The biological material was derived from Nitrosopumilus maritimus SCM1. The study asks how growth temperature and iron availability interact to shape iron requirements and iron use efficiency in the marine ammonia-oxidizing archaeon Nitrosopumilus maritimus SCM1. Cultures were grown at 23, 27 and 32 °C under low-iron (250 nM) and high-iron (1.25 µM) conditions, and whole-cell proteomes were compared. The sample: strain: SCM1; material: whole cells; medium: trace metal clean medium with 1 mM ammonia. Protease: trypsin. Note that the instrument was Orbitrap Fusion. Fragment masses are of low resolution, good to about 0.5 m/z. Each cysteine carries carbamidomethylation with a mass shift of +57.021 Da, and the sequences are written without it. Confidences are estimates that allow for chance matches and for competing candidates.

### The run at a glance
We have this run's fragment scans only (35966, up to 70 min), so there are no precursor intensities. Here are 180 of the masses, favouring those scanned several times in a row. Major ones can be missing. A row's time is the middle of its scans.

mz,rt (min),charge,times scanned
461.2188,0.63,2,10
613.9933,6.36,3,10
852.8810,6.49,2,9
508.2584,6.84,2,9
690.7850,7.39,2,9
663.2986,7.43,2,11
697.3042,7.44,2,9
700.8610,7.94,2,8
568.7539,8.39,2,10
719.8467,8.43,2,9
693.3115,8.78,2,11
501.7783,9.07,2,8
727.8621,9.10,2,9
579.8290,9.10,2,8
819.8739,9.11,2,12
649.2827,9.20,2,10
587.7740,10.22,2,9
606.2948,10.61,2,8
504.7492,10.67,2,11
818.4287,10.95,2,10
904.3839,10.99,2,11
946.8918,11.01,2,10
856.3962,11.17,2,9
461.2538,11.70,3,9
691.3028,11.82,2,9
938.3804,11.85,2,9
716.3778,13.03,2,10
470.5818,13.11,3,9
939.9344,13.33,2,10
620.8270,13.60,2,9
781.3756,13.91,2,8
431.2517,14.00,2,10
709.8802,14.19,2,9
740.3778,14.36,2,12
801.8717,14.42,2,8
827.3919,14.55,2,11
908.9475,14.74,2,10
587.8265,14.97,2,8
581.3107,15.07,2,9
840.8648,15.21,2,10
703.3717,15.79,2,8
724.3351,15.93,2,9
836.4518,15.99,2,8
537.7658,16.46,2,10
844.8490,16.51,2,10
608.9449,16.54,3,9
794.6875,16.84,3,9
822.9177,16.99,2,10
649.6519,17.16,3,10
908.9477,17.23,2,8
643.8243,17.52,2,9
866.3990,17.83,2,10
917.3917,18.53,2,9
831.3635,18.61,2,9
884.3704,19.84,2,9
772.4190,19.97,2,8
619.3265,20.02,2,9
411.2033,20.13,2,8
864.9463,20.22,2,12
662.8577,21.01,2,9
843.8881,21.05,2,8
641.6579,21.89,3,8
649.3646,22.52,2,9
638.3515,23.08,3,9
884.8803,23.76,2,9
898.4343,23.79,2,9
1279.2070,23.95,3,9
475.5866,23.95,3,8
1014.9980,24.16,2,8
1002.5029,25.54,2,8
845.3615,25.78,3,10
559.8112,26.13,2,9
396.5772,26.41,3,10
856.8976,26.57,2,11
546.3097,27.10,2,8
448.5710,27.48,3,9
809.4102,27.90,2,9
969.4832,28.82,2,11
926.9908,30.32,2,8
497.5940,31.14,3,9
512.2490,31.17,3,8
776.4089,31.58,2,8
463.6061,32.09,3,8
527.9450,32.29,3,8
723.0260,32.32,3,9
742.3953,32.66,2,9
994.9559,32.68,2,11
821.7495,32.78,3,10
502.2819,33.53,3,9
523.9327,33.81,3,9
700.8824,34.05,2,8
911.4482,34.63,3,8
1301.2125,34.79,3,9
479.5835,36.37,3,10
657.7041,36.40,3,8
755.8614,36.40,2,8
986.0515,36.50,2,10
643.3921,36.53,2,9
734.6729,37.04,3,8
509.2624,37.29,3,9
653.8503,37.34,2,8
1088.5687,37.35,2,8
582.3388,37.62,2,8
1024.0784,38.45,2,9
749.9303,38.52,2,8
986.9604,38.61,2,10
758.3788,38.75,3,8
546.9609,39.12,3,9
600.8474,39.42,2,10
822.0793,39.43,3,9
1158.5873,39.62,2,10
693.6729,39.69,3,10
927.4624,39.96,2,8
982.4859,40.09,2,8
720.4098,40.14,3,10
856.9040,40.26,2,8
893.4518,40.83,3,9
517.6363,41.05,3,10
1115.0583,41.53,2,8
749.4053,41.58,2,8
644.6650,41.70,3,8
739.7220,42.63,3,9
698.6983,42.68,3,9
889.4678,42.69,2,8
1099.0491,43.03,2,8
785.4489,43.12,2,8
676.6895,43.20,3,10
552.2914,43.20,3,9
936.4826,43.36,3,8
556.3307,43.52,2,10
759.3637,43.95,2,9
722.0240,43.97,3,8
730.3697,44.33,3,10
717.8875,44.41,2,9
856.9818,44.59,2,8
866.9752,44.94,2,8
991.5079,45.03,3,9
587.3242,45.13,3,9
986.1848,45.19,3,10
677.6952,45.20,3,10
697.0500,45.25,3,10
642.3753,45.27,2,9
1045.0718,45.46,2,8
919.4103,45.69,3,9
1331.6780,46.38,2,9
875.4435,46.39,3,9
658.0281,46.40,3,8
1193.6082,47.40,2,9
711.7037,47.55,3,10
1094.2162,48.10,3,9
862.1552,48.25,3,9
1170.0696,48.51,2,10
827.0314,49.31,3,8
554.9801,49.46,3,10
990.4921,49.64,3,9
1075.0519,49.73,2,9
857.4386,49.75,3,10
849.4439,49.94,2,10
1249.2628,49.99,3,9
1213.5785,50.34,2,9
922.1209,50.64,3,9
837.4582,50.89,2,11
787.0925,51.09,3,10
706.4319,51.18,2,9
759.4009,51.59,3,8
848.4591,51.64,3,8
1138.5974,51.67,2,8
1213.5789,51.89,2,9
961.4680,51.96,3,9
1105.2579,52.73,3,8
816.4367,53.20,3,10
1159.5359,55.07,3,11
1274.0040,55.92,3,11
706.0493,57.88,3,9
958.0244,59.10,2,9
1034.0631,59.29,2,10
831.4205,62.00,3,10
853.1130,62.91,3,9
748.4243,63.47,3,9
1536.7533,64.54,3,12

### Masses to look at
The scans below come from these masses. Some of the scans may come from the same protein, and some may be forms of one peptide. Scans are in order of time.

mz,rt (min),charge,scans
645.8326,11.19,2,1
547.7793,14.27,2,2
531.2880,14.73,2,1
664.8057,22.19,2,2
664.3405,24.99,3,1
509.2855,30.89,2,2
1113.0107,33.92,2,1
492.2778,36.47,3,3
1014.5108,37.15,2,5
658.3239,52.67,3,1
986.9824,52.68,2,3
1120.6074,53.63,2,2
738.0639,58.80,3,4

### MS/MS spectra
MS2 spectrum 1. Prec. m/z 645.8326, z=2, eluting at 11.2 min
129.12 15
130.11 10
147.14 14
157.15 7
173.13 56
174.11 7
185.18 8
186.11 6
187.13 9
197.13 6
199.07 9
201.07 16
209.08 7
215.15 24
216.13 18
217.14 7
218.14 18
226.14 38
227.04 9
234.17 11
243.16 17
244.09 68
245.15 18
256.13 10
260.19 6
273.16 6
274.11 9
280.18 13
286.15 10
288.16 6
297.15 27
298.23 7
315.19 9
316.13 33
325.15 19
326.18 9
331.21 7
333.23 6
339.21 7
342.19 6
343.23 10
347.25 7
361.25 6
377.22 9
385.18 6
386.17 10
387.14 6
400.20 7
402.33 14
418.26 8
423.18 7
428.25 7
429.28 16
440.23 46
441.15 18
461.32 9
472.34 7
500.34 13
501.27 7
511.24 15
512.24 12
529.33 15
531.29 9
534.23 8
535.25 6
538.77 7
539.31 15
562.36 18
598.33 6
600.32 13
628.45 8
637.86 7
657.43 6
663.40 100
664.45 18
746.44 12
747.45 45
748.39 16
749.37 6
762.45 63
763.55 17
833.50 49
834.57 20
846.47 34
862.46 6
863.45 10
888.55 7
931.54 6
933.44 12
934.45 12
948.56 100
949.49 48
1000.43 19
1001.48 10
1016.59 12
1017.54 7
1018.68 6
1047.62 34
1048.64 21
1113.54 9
Annotated peaks:
y1	147.14
y2	260.19
y3	347.25
y4	461.32
y5	562.36
y6	663.40
y7	762.45
y8	833.50
y9	948.56
y10	1047.62
b2	244.09
b3	343.23
b5	529.33
b6	628.45
y1-H2O	129.12
y2-NH3	243.16
y9-NH3	931.54
b2-H2O	226.14
b3-H2O	325.15
b4-H2O	440.23
b5-H2O	511.24
a3	315.19
a6	600.32
y6 isotope	664.45
y7 isotope	763.55
y8 isotope	834.57
y9 isotope	949.49
y10 isotope	1048.64
Putative peptide: ENVDAVTTNSIK - 0.99

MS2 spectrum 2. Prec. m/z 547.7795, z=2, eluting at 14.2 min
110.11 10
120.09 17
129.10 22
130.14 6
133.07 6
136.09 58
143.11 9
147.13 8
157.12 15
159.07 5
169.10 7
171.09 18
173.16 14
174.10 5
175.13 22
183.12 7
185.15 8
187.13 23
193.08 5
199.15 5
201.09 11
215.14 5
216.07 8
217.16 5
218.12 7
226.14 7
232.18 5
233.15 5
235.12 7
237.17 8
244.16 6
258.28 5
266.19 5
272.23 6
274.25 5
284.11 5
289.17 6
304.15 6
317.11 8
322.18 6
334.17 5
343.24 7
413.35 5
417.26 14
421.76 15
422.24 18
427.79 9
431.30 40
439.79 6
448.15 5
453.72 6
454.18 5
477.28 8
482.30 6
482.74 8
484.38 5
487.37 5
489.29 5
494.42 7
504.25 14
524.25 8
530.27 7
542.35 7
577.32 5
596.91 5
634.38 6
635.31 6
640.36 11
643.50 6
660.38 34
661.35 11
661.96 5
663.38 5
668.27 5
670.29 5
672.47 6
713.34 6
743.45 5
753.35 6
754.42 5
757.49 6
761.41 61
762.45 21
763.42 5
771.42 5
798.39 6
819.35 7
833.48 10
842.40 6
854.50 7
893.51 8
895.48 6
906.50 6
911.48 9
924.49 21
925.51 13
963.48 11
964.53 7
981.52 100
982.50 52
Annotated peaks:
y1	175.13
y2	304.15
y3	417.26
y5	660.38
y6	761.41
y7	924.49
y8	981.52
b2	171.09
b3	334.17
y1-H2O	157.12
y6-H2O	743.45
y7-H2O	906.50
y8-H2O	963.48
a2	143.11
imm Y	136.09
y6 isotope	762.45
y7 isotope	925.51
y8 isotope	982.50
Putative peptide: IGYTNELER - 0.99

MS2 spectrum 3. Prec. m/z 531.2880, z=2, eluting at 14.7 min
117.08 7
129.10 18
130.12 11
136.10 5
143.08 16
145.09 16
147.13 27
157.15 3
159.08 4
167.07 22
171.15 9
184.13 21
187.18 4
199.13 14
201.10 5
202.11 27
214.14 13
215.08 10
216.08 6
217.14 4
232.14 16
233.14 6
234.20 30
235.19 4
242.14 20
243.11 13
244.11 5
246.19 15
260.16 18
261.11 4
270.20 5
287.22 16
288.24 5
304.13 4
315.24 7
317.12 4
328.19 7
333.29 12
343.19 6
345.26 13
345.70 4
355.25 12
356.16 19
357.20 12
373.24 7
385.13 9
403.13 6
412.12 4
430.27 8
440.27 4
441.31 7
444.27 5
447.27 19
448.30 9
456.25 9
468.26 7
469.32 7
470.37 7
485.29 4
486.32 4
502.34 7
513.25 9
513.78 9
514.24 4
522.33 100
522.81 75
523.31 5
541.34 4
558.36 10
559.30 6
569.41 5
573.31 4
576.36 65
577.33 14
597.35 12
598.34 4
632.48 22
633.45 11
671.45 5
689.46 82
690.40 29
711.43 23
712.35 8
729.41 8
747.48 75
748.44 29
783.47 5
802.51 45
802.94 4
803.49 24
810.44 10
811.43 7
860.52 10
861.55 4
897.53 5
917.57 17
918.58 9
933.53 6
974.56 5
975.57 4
Annotated peaks:
y1	147.13
y2	234.20
y3	333.29
y4	447.27
y5	576.36
y6	689.46
y7	802.51
y8	933.53
b2	260.16
b3	373.24
b6	729.41
y1-H2O	129.10
y3-H2O	315.24
y4-NH3	430.27
y5-H2O	558.36
y6-H2O	671.45
b2-H2O	242.14
b3-H2O	355.25
b3-NH3	356.16
b4-H2O	468.26
b4-NH3	469.32
b5-H2O	597.35
b6-H2O	711.43
b7-H2O	810.44
b8-H2O	897.53
a2	232.14
a3	345.26
p-H2O 2+	522.33
y5 isotope	577.33
y6 isotope	690.40
Putative peptide: QMIIENVSK - 0.99

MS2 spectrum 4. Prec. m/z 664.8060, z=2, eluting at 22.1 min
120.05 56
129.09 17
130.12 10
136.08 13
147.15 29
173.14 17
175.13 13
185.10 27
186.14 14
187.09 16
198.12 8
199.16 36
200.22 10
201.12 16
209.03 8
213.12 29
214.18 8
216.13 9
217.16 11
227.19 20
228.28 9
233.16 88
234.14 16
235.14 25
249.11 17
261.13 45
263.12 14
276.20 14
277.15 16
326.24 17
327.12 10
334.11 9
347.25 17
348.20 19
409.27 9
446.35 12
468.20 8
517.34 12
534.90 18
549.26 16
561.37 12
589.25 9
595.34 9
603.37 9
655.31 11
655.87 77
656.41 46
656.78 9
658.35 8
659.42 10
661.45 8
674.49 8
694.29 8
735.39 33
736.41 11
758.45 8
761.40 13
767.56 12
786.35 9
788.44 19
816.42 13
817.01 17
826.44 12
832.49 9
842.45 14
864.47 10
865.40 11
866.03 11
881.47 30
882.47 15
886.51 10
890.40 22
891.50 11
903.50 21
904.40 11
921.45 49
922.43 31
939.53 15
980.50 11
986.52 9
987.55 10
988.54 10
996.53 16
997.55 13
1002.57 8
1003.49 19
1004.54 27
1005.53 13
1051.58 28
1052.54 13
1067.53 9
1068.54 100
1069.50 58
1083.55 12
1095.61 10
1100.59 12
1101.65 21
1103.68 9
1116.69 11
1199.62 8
Annotated peaks:
y1	147.15
y2	276.20
y3	347.25
y5	549.26
y7	735.39
y8	864.47
y9	921.45
y10	1068.54
y10 2+	534.90
b2	261.13
a2	233.16
p-H2O 2+	655.87
y7 isotope	736.41
y9 isotope	922.43
y10 isotope	1069.50
Putative peptide: FIFGEGESDAEK - 0.99

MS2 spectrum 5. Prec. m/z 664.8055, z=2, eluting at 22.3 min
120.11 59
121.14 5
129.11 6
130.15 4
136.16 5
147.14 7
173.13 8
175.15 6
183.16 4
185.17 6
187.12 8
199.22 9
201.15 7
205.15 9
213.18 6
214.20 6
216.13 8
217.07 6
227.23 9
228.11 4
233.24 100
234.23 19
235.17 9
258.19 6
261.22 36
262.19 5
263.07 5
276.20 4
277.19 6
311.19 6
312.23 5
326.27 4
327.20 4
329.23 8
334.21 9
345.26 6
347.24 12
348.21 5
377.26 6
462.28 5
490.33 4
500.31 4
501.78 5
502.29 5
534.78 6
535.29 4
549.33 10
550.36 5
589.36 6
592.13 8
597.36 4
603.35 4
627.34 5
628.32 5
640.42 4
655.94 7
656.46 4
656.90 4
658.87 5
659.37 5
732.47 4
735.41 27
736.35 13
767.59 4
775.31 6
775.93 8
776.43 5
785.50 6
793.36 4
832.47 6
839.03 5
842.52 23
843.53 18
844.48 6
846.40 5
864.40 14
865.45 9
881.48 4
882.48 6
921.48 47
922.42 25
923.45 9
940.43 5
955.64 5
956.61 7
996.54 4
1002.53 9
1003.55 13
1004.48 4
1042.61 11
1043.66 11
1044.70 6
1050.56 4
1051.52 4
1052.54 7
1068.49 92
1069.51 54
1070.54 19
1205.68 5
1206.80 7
Same precursor as scan 4 and at about the same time. The peaks in common include scan 4's y2, y3, y5, y7, y8, y9, y10 and y10 2+.
Annotated peaks:
y1	147.14
y2	276.20
y3	347.24
y4	462.28
y5	549.33
y7	735.41
y8	864.40
y9	921.48
y10	1068.49
y10 2+	534.78
b2	261.22
y1-H2O	129.11
y2-H2O	258.19
y3-H2O	329.23
y8-H2O	846.40
y10-H2O	1050.56
a2	233.24
y5 isotope	550.36
y7 isotope	736.35
y8 isotope	865.45
y9 isotope	922.42
y10 isotope	1069.51
Putative peptide: FIFGEGESDAEK - 0.99

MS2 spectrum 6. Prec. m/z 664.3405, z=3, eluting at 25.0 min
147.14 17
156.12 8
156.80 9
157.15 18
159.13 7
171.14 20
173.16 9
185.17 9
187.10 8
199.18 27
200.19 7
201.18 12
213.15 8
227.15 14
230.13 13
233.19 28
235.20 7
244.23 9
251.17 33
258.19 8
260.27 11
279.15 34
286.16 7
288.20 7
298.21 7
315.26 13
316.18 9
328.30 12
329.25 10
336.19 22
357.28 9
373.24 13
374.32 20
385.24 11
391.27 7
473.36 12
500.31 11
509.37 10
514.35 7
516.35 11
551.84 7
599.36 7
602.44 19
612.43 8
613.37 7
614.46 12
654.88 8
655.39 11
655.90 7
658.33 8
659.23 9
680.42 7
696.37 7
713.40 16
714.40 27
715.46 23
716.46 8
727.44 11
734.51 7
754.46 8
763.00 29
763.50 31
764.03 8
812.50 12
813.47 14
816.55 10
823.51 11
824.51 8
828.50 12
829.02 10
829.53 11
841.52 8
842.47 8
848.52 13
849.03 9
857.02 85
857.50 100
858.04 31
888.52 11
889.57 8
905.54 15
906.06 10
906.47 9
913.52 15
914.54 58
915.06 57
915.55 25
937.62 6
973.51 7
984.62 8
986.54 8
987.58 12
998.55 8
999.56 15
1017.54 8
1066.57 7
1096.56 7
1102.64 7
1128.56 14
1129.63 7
Annotated peaks:
y1	147.14
y2	260.27
y3	374.32
y4	473.36
y5	602.44
y6	715.46
y7	816.55
y9	987.58
y13 2+	734.51
y14 2+	763.00
y15 2+	828.50
y16 2+	857.02
y17 2+	914.54
b2	279.15
b3	336.19
b6	680.42
y3-NH3	357.28
y8-NH3	913.52
b9-H2O	986.54
a2	251.17
b8 or y17-H2O 2+	905.54
y6 isotope	716.46
Putative peptide: YDGMGRPQVGNTIEVNLK - 0.99

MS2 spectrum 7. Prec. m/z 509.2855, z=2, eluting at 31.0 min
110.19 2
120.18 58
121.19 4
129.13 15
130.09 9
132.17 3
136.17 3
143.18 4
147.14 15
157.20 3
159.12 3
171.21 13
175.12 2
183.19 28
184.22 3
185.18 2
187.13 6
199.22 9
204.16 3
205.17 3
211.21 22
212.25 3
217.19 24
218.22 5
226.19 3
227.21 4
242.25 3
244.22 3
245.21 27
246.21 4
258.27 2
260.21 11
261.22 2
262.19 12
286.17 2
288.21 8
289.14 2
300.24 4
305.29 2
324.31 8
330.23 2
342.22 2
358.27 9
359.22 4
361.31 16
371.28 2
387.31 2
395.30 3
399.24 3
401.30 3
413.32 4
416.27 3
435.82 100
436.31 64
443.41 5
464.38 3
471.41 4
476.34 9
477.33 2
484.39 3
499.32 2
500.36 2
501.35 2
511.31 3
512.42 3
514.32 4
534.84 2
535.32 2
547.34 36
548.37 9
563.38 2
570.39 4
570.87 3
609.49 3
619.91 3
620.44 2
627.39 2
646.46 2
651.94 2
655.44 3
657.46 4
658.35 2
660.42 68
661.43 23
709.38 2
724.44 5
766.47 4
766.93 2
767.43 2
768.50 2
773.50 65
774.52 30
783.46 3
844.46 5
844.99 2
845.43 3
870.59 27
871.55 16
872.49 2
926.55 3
Annotated peaks:
y1	147.14
y2	262.19
y3	361.31
y4	476.34
y5	547.34
y6	660.42
y7	773.50
y8	870.59
y8 2+	435.82
b2	245.21
b3	358.27
b4	471.41
b6	657.46
b8	871.55
y1-H2O	129.13
y2-H2O	244.22
b2-H2O	227.21
a2	217.19
a3	330.23
a4	443.41
y4 isotope	477.33
y5 isotope	548.37
b6 isotope	658.35
y6 isotope	661.43
y7 isotope	774.52
b8 isotope	872.49
Putative peptide: FPLLADVDK - 0.99

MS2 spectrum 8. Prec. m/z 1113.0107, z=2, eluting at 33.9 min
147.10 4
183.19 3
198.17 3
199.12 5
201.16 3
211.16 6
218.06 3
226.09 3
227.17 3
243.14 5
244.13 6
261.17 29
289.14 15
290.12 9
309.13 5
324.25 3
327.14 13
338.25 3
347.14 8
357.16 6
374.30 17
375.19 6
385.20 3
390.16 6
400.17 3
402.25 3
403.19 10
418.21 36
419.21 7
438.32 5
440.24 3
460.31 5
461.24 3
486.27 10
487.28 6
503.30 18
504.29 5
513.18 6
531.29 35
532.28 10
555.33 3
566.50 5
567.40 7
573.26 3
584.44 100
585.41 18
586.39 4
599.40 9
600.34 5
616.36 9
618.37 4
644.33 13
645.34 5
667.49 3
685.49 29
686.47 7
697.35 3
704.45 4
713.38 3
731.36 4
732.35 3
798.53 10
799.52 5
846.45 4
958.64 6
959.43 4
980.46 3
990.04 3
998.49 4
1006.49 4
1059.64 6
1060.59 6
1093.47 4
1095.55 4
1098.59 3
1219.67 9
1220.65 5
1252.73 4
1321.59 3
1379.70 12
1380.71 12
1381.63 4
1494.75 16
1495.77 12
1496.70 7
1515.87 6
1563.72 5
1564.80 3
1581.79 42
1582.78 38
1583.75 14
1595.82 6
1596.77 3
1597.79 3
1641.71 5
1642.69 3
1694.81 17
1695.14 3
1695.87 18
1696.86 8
Annotated peaks:
y1	147.10
y3	374.30
y5	584.44
y6	685.49
y7	798.53
y8	958.64
y9	1059.64
y10	1219.67
y11	1379.70
y12	1494.75
y13	1581.79
y14	1694.81
b3	289.14
b4	418.21
b5	531.29
b6	644.33
b7	731.36
b8	846.45
b9	1006.49
b14	1641.71
y2-H2O	243.14
y2-NH3	244.13
y5-H2O	566.50
y5-NH3	567.40
y6-H2O	667.49
y13-H2O	1563.72
b4-H2O	400.17
b5-H2O	513.18
b7-H2O	713.38
a4	390.16
a5	503.30
a6	616.36
y2 or a3	261.17
y3 isotope	375.19
b4 isotope	419.21
b5 isotope	532.28
y5 isotope	585.41
b6 isotope	645.34
y6 isotope	686.47
y7 isotope	799.52
y10 isotope	1220.65
y11 isotope	1380.71
y12 isotope	1495.77
y13 isotope	1582.78
b14 isotope	1642.69
Putative peptide: AGCEILSDCCTCLTPLINK - 0.99

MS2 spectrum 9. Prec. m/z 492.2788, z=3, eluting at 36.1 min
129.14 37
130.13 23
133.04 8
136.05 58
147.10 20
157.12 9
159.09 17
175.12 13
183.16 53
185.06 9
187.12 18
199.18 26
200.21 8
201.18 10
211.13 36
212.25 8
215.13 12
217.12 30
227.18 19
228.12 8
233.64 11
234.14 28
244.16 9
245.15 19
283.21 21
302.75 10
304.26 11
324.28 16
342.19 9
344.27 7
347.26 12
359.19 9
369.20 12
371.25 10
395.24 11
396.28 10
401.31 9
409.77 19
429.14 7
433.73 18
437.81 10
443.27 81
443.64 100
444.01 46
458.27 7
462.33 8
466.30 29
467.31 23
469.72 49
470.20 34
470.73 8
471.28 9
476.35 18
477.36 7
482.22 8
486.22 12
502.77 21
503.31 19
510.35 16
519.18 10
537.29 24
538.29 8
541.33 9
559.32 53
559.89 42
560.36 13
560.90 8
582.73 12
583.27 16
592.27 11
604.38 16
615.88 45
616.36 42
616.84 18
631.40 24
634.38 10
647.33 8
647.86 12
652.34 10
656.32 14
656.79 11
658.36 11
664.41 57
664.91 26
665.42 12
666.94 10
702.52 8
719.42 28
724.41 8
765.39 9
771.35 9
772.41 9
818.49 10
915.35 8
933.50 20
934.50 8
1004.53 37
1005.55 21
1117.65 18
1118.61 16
Relative to scan 7, this peptide measures about 457.26 Da heavier. Shared peaks include that scan's b2 and y1. Shifted by that mass: scan 7's y2 to 719.42 (y6 here), y3 to 818.49 (y7 here), y4 to 933.50 (y8 here), y5 to 1004.53 (y9 here), y6 to 1117.65 (y10 here).
Annotated peaks:
y1	147.10
y2	234.14
y3	347.26
y4	476.35
y5	604.38
y6	719.42
y7	818.49
y7 2+	409.77
y8	933.50
y9	1004.53
y9 2+	502.77
y10	1117.65
y10 2+	559.32
y11 2+	615.88
y12 2+	664.41
y12 3+	443.64
b2	245.15
y1-H2O	129.14
y8-H2O	915.35
a2	217.12
y4 isotope	477.36
y8 isotope	934.50
y9 isotope	1005.55
y10 isotope	1118.61
Putative peptide: FPLLADVDKEISK - 0.99

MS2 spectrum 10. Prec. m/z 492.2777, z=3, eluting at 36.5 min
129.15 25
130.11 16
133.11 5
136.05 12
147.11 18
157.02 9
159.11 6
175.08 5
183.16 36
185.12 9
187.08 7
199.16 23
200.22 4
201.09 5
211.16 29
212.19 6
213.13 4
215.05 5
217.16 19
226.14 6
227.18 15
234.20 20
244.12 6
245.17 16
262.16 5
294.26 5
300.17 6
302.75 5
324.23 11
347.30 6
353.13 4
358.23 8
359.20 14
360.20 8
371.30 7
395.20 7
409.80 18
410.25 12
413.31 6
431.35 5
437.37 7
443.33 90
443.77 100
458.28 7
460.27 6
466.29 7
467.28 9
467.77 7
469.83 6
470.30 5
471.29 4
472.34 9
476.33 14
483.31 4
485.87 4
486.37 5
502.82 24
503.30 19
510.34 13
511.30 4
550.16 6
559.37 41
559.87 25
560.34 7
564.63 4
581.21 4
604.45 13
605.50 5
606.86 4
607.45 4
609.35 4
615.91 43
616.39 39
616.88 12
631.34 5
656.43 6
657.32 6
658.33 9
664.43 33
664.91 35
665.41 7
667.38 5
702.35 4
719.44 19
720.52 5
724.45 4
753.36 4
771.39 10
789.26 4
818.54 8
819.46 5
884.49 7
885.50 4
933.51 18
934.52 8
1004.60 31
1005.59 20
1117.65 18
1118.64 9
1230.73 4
Same precursor as scan 9 and at about the same time. The peaks in common include that scan's y7 2+, y8, y9, y9 2+, y10, y10 2+, y11 2+ and y12 2+.
Annotated peaks:
y1	147.11
y2	234.20
y3	347.30
y4	476.33
y5	604.45
y5 2+	302.75
y6	719.44
y7	818.54
y7 2+	409.80
y8	933.51
y8 2+	467.28
y9	1004.60
y9 2+	502.82
y10	1117.65
y10 2+	559.37
y11	1230.73
y11 2+	615.91
y12 2+	664.43
b2	245.17
b3	358.23
b6	657.32
y1-H2O	129.15
b2-H2O	227.18
a2 or y2-NH3	217.16
y12 3+ or a4	443.33
y5 isotope	605.50
y6 isotope	720.52
y7 isotope	819.46
y8 isotope	934.52
y9 isotope	1005.59
y10 isotope	1118.64
Putative peptide: FPLLADVDKEISK - 0.99

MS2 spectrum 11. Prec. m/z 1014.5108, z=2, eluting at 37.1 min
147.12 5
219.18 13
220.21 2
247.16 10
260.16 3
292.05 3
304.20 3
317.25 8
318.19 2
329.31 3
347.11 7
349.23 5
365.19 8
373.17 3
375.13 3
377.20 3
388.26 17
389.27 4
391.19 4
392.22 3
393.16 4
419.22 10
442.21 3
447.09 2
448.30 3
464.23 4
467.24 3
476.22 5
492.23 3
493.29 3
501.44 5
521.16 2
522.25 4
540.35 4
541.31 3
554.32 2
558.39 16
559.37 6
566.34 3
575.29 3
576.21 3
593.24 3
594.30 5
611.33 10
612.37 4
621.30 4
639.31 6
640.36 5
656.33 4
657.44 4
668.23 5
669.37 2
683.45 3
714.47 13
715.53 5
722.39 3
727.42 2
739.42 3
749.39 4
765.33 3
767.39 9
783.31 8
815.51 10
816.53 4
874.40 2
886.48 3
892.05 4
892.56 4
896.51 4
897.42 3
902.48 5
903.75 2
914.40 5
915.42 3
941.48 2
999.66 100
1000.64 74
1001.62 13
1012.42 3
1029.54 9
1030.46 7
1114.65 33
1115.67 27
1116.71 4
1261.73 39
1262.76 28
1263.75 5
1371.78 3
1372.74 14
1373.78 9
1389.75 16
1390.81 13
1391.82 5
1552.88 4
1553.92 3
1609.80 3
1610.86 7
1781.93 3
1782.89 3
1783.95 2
Annotated peaks:
y1	147.12
y2	260.16
y3	317.25
y4	388.26
y5	501.44
y6	558.39
y7	657.44
y8	714.47
y9	815.51
y10	902.48
y11	999.66
y12	1114.65
y13	1261.73
y14	1389.75
y15	1552.88
y16	1609.80
y18	1781.93
b2	247.16
b3	304.20
b4	419.22
b5	476.22
b6	639.31
b7	767.39
b8	914.40
b9	1029.54
y6-H2O	540.35
y14-H2O	1371.78
y14-NH3	1372.74
b6-H2O	621.30
b7-H2O	749.39
b8-H2O	896.51
b9-NH3	1012.42
a2	219.18
a4	391.19
a5	448.30
a6	611.33
a7	739.42
a8	886.48
y4 isotope	389.27
y6 isotope	559.37
y8 isotope	715.53
y9 isotope	816.53
b8 isotope	915.42
y11 isotope	1000.64
b9 isotope	1030.46
y12 isotope	1115.67
y13 isotope	1262.76
y14-NH3 isotope	1373.78
y14 isotope	1390.81
y15 isotope	1553.92
y18 isotope	1782.89
Putative peptide: FVGDGYQFDPSTGVGIAGLK - 0.99

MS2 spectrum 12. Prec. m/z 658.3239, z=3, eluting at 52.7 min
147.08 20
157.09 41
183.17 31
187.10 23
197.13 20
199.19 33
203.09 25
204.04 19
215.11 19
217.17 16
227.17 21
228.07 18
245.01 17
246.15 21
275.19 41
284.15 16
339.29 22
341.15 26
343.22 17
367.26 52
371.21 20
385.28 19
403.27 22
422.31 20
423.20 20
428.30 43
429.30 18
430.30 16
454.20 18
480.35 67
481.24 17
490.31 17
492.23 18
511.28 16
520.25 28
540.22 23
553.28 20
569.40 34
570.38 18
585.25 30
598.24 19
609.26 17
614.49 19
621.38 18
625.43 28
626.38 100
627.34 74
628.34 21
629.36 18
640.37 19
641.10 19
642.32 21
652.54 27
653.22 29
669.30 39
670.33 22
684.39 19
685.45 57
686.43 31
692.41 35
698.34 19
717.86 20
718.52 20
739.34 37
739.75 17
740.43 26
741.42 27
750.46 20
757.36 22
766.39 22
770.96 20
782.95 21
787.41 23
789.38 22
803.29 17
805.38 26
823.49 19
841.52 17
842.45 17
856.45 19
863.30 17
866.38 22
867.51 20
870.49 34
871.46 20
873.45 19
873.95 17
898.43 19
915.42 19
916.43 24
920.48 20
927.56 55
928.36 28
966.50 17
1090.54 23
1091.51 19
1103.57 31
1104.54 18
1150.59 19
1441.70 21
Annotated peaks:
y1	147.08
y3	275.19
y4	422.31
y5	569.40
y6	626.38
y7	739.34
y8	870.49
y9	927.56
y10	1090.54
y12 2+	653.22
b5	540.22
b6	669.30
b10	1103.57
y2-NH3	187.10
b2-NH3	197.13
b6 isotope	670.33
y8 isotope	871.46
y10 isotope	1091.51
b10 isotope	1104.54
Putative peptide: VNDPNELTYGMLGFFAGK - 0.99

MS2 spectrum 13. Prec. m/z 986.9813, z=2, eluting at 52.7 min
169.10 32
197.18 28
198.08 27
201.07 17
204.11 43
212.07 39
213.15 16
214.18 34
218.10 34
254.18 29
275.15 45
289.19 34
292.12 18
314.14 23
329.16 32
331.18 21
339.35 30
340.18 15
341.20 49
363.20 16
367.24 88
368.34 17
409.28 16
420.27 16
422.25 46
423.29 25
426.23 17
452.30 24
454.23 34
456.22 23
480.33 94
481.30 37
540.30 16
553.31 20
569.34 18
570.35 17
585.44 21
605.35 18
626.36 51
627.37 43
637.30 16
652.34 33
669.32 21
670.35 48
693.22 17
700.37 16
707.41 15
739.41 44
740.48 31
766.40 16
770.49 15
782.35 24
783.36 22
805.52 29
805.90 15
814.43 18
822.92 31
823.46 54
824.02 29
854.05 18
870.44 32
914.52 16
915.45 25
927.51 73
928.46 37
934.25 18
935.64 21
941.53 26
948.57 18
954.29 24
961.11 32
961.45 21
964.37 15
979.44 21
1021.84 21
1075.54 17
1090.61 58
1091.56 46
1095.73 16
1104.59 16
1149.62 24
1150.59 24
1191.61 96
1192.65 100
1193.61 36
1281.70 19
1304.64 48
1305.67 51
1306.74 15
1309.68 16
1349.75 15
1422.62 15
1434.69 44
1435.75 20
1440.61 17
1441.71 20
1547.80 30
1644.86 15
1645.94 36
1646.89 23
The same neutral mass as scan 12, in a different charge state and at about the same time. Recurring here: that scan's y3, y4, y5, y6, y7, y8, y9 and y10.
Annotated peaks:
y2	204.11
y3	275.15
y4	422.25
y5	569.34
y6	626.36
y7	739.41
y8	870.44
y9	927.51
y10	1090.61
y11	1191.61
y12	1304.64
y14	1547.80
y15	1644.86
y15 2+	822.92
b2	214.18
b3	329.16
b4	426.23
b5	540.30
b6	669.32
b7	782.35
b2-NH3	197.18
b4-NH3	409.28
a10	1075.54
y9 isotope	928.46
y10 isotope	1091.56
Putative peptide: VNDPNELTYGMLGFFAGK - 0.99

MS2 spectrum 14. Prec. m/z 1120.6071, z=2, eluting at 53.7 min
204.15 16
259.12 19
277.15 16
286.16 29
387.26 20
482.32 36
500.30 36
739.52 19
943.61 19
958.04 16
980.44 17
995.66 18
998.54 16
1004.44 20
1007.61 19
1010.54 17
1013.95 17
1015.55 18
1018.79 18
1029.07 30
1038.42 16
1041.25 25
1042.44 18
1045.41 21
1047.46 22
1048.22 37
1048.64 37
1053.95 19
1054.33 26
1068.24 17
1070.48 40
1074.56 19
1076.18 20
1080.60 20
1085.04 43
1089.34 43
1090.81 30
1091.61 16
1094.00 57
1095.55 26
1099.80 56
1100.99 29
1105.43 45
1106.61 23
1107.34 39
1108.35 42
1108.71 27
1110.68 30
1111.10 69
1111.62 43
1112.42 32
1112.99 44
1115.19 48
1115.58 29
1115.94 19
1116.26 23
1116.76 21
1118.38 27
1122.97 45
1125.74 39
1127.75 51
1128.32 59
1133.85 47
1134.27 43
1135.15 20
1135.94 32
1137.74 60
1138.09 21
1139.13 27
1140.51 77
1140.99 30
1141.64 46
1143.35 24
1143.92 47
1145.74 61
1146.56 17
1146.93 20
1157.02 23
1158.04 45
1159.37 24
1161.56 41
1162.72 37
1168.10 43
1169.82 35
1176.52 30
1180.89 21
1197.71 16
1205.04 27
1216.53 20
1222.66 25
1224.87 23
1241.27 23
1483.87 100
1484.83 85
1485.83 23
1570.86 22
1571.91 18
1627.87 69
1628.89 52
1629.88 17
Annotated peaks:
y2	204.15
y11	1145.74
y14	1483.87
y15	1570.86
y16	1627.87
b3	286.16
b5	500.30
b11	1095.55
b5-H2O	482.32
b8-H2O	739.52
p-H2O 2+	1111.62
y11 isotope	1146.56
y14 isotope	1484.83
y15 isotope	1571.91
y16 isotope	1628.89
Putative peptide: GDIITLGSPQLGLEEISELAGK - 0.90

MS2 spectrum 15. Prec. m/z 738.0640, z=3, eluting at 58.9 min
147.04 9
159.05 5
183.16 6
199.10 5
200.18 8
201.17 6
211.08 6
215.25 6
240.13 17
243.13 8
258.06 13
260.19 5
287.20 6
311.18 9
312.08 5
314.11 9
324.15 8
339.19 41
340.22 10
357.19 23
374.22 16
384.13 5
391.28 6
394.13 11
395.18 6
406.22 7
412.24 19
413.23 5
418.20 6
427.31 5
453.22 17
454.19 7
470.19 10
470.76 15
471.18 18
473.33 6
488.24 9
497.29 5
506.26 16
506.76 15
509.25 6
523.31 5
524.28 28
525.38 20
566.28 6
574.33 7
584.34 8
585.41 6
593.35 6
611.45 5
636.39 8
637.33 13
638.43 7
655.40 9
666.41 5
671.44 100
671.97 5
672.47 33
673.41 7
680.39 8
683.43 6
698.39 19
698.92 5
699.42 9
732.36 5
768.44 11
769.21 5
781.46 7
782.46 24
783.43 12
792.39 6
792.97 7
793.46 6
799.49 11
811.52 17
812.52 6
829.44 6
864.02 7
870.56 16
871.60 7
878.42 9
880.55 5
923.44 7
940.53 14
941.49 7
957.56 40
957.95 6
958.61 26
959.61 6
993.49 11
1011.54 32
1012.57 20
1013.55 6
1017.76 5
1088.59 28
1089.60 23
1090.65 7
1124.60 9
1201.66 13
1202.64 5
Annotated peaks:
y1	147.04
y2	260.19
y3	374.22
y4	473.33
y5	574.33
y6	671.44
y7	799.49
y8	870.56
y9	957.56
y10	1088.59
y11	1201.66
y12 2+	637.33
b2	258.06
b3	357.19
b4	488.24
b6	698.39
b7	811.52
b8	940.53
b9	1011.54
b10	1124.60
b12 2+	671.97
y7-H2O	781.46
y7-NH3	782.46
b2-H2O	240.13
b3-H2O	339.19
b4-H2O	470.19
b4-NH3	471.18
b6-H2O	680.39
b7-H2O	793.46
b8-NH3	923.44
b9-H2O	993.49
y7-NH3 isotope	783.43
b7 isotope	812.52
y8 isotope	871.60
b8 isotope	941.49
b9 isotope	1012.57
y10 isotope	1089.60
y11 isotope	1202.64
Putative peptide: EQVMPLLEAIMSAQPTVNIK - 0.99

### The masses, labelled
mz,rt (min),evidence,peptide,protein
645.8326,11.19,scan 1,ENVDAVTTNSIK,Phosphomevalonate dehydratase large subunit (A9A544)
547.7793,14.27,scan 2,IGYTNELER,Phosphomevalonate dehydratase large subunit (A9A544)
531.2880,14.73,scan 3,QMIIENVSK,Uncharacterized protein (A9A5T1)
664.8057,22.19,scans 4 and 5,FIFGEGESDAEK,Phosphomevalonate dehydratase large subunit (A9A544)
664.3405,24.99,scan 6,YDGMGRPQVGNTIEVNLK,Uncharacterized protein (A9A5T1)
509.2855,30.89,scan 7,FPLLADVDK,thioredoxin-dependent peroxiredoxin (A9A243)
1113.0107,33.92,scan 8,AGCEILSDCCTCLTPLINK,Phosphomevalonate dehydratase large subunit (A9A544)
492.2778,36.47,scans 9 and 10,FPLLADVDKEISK,thioredoxin-dependent peroxiredoxin (A9A243)
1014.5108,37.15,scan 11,FVGDGYQFDPSTGVGIAGLK,4Fe-4S ferredoxin iron-sulfur binding domain protein (A9A349)
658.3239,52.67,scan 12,VNDPNELTYGMLGFFAGK,Phosphomevalonate dehydratase large subunit (A9A544)
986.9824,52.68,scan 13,VNDPNELTYGMLGFFAGK,Phosphomevalonate dehydratase large subunit (A9A544)
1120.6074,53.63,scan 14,GDIITLGSPQLGLEEISELAGK,Phosphomevalonate dehydratase large subunit (A9A544)
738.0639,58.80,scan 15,EQVMPLLEAIMSAQPTVNIK,Uncharacterized protein (A9A5T1)

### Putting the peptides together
- Scans 1, 2, 4, 5, 8, 12, 13 and 14: 6 peptides of Phosphomevalonate dehydratase large subunit (Nmar_0053, A9A544). These scans cover residues 188-205, 240-251, 272-293 and 318-357 of its 384 residues.
- Scans 3, 6 and 15: 3 peptides of Uncharacterized protein (Nmar_1190, A9A5T1). These scans cover residues 16-24, 32-51 and 67-84 of its 86 residues.
- Scans 7, 9 and 10: 2 peptides of thioredoxin-dependent peroxiredoxin (Nmar_0560, A9A243). These scans cover residues 87-99 of its 154 residues.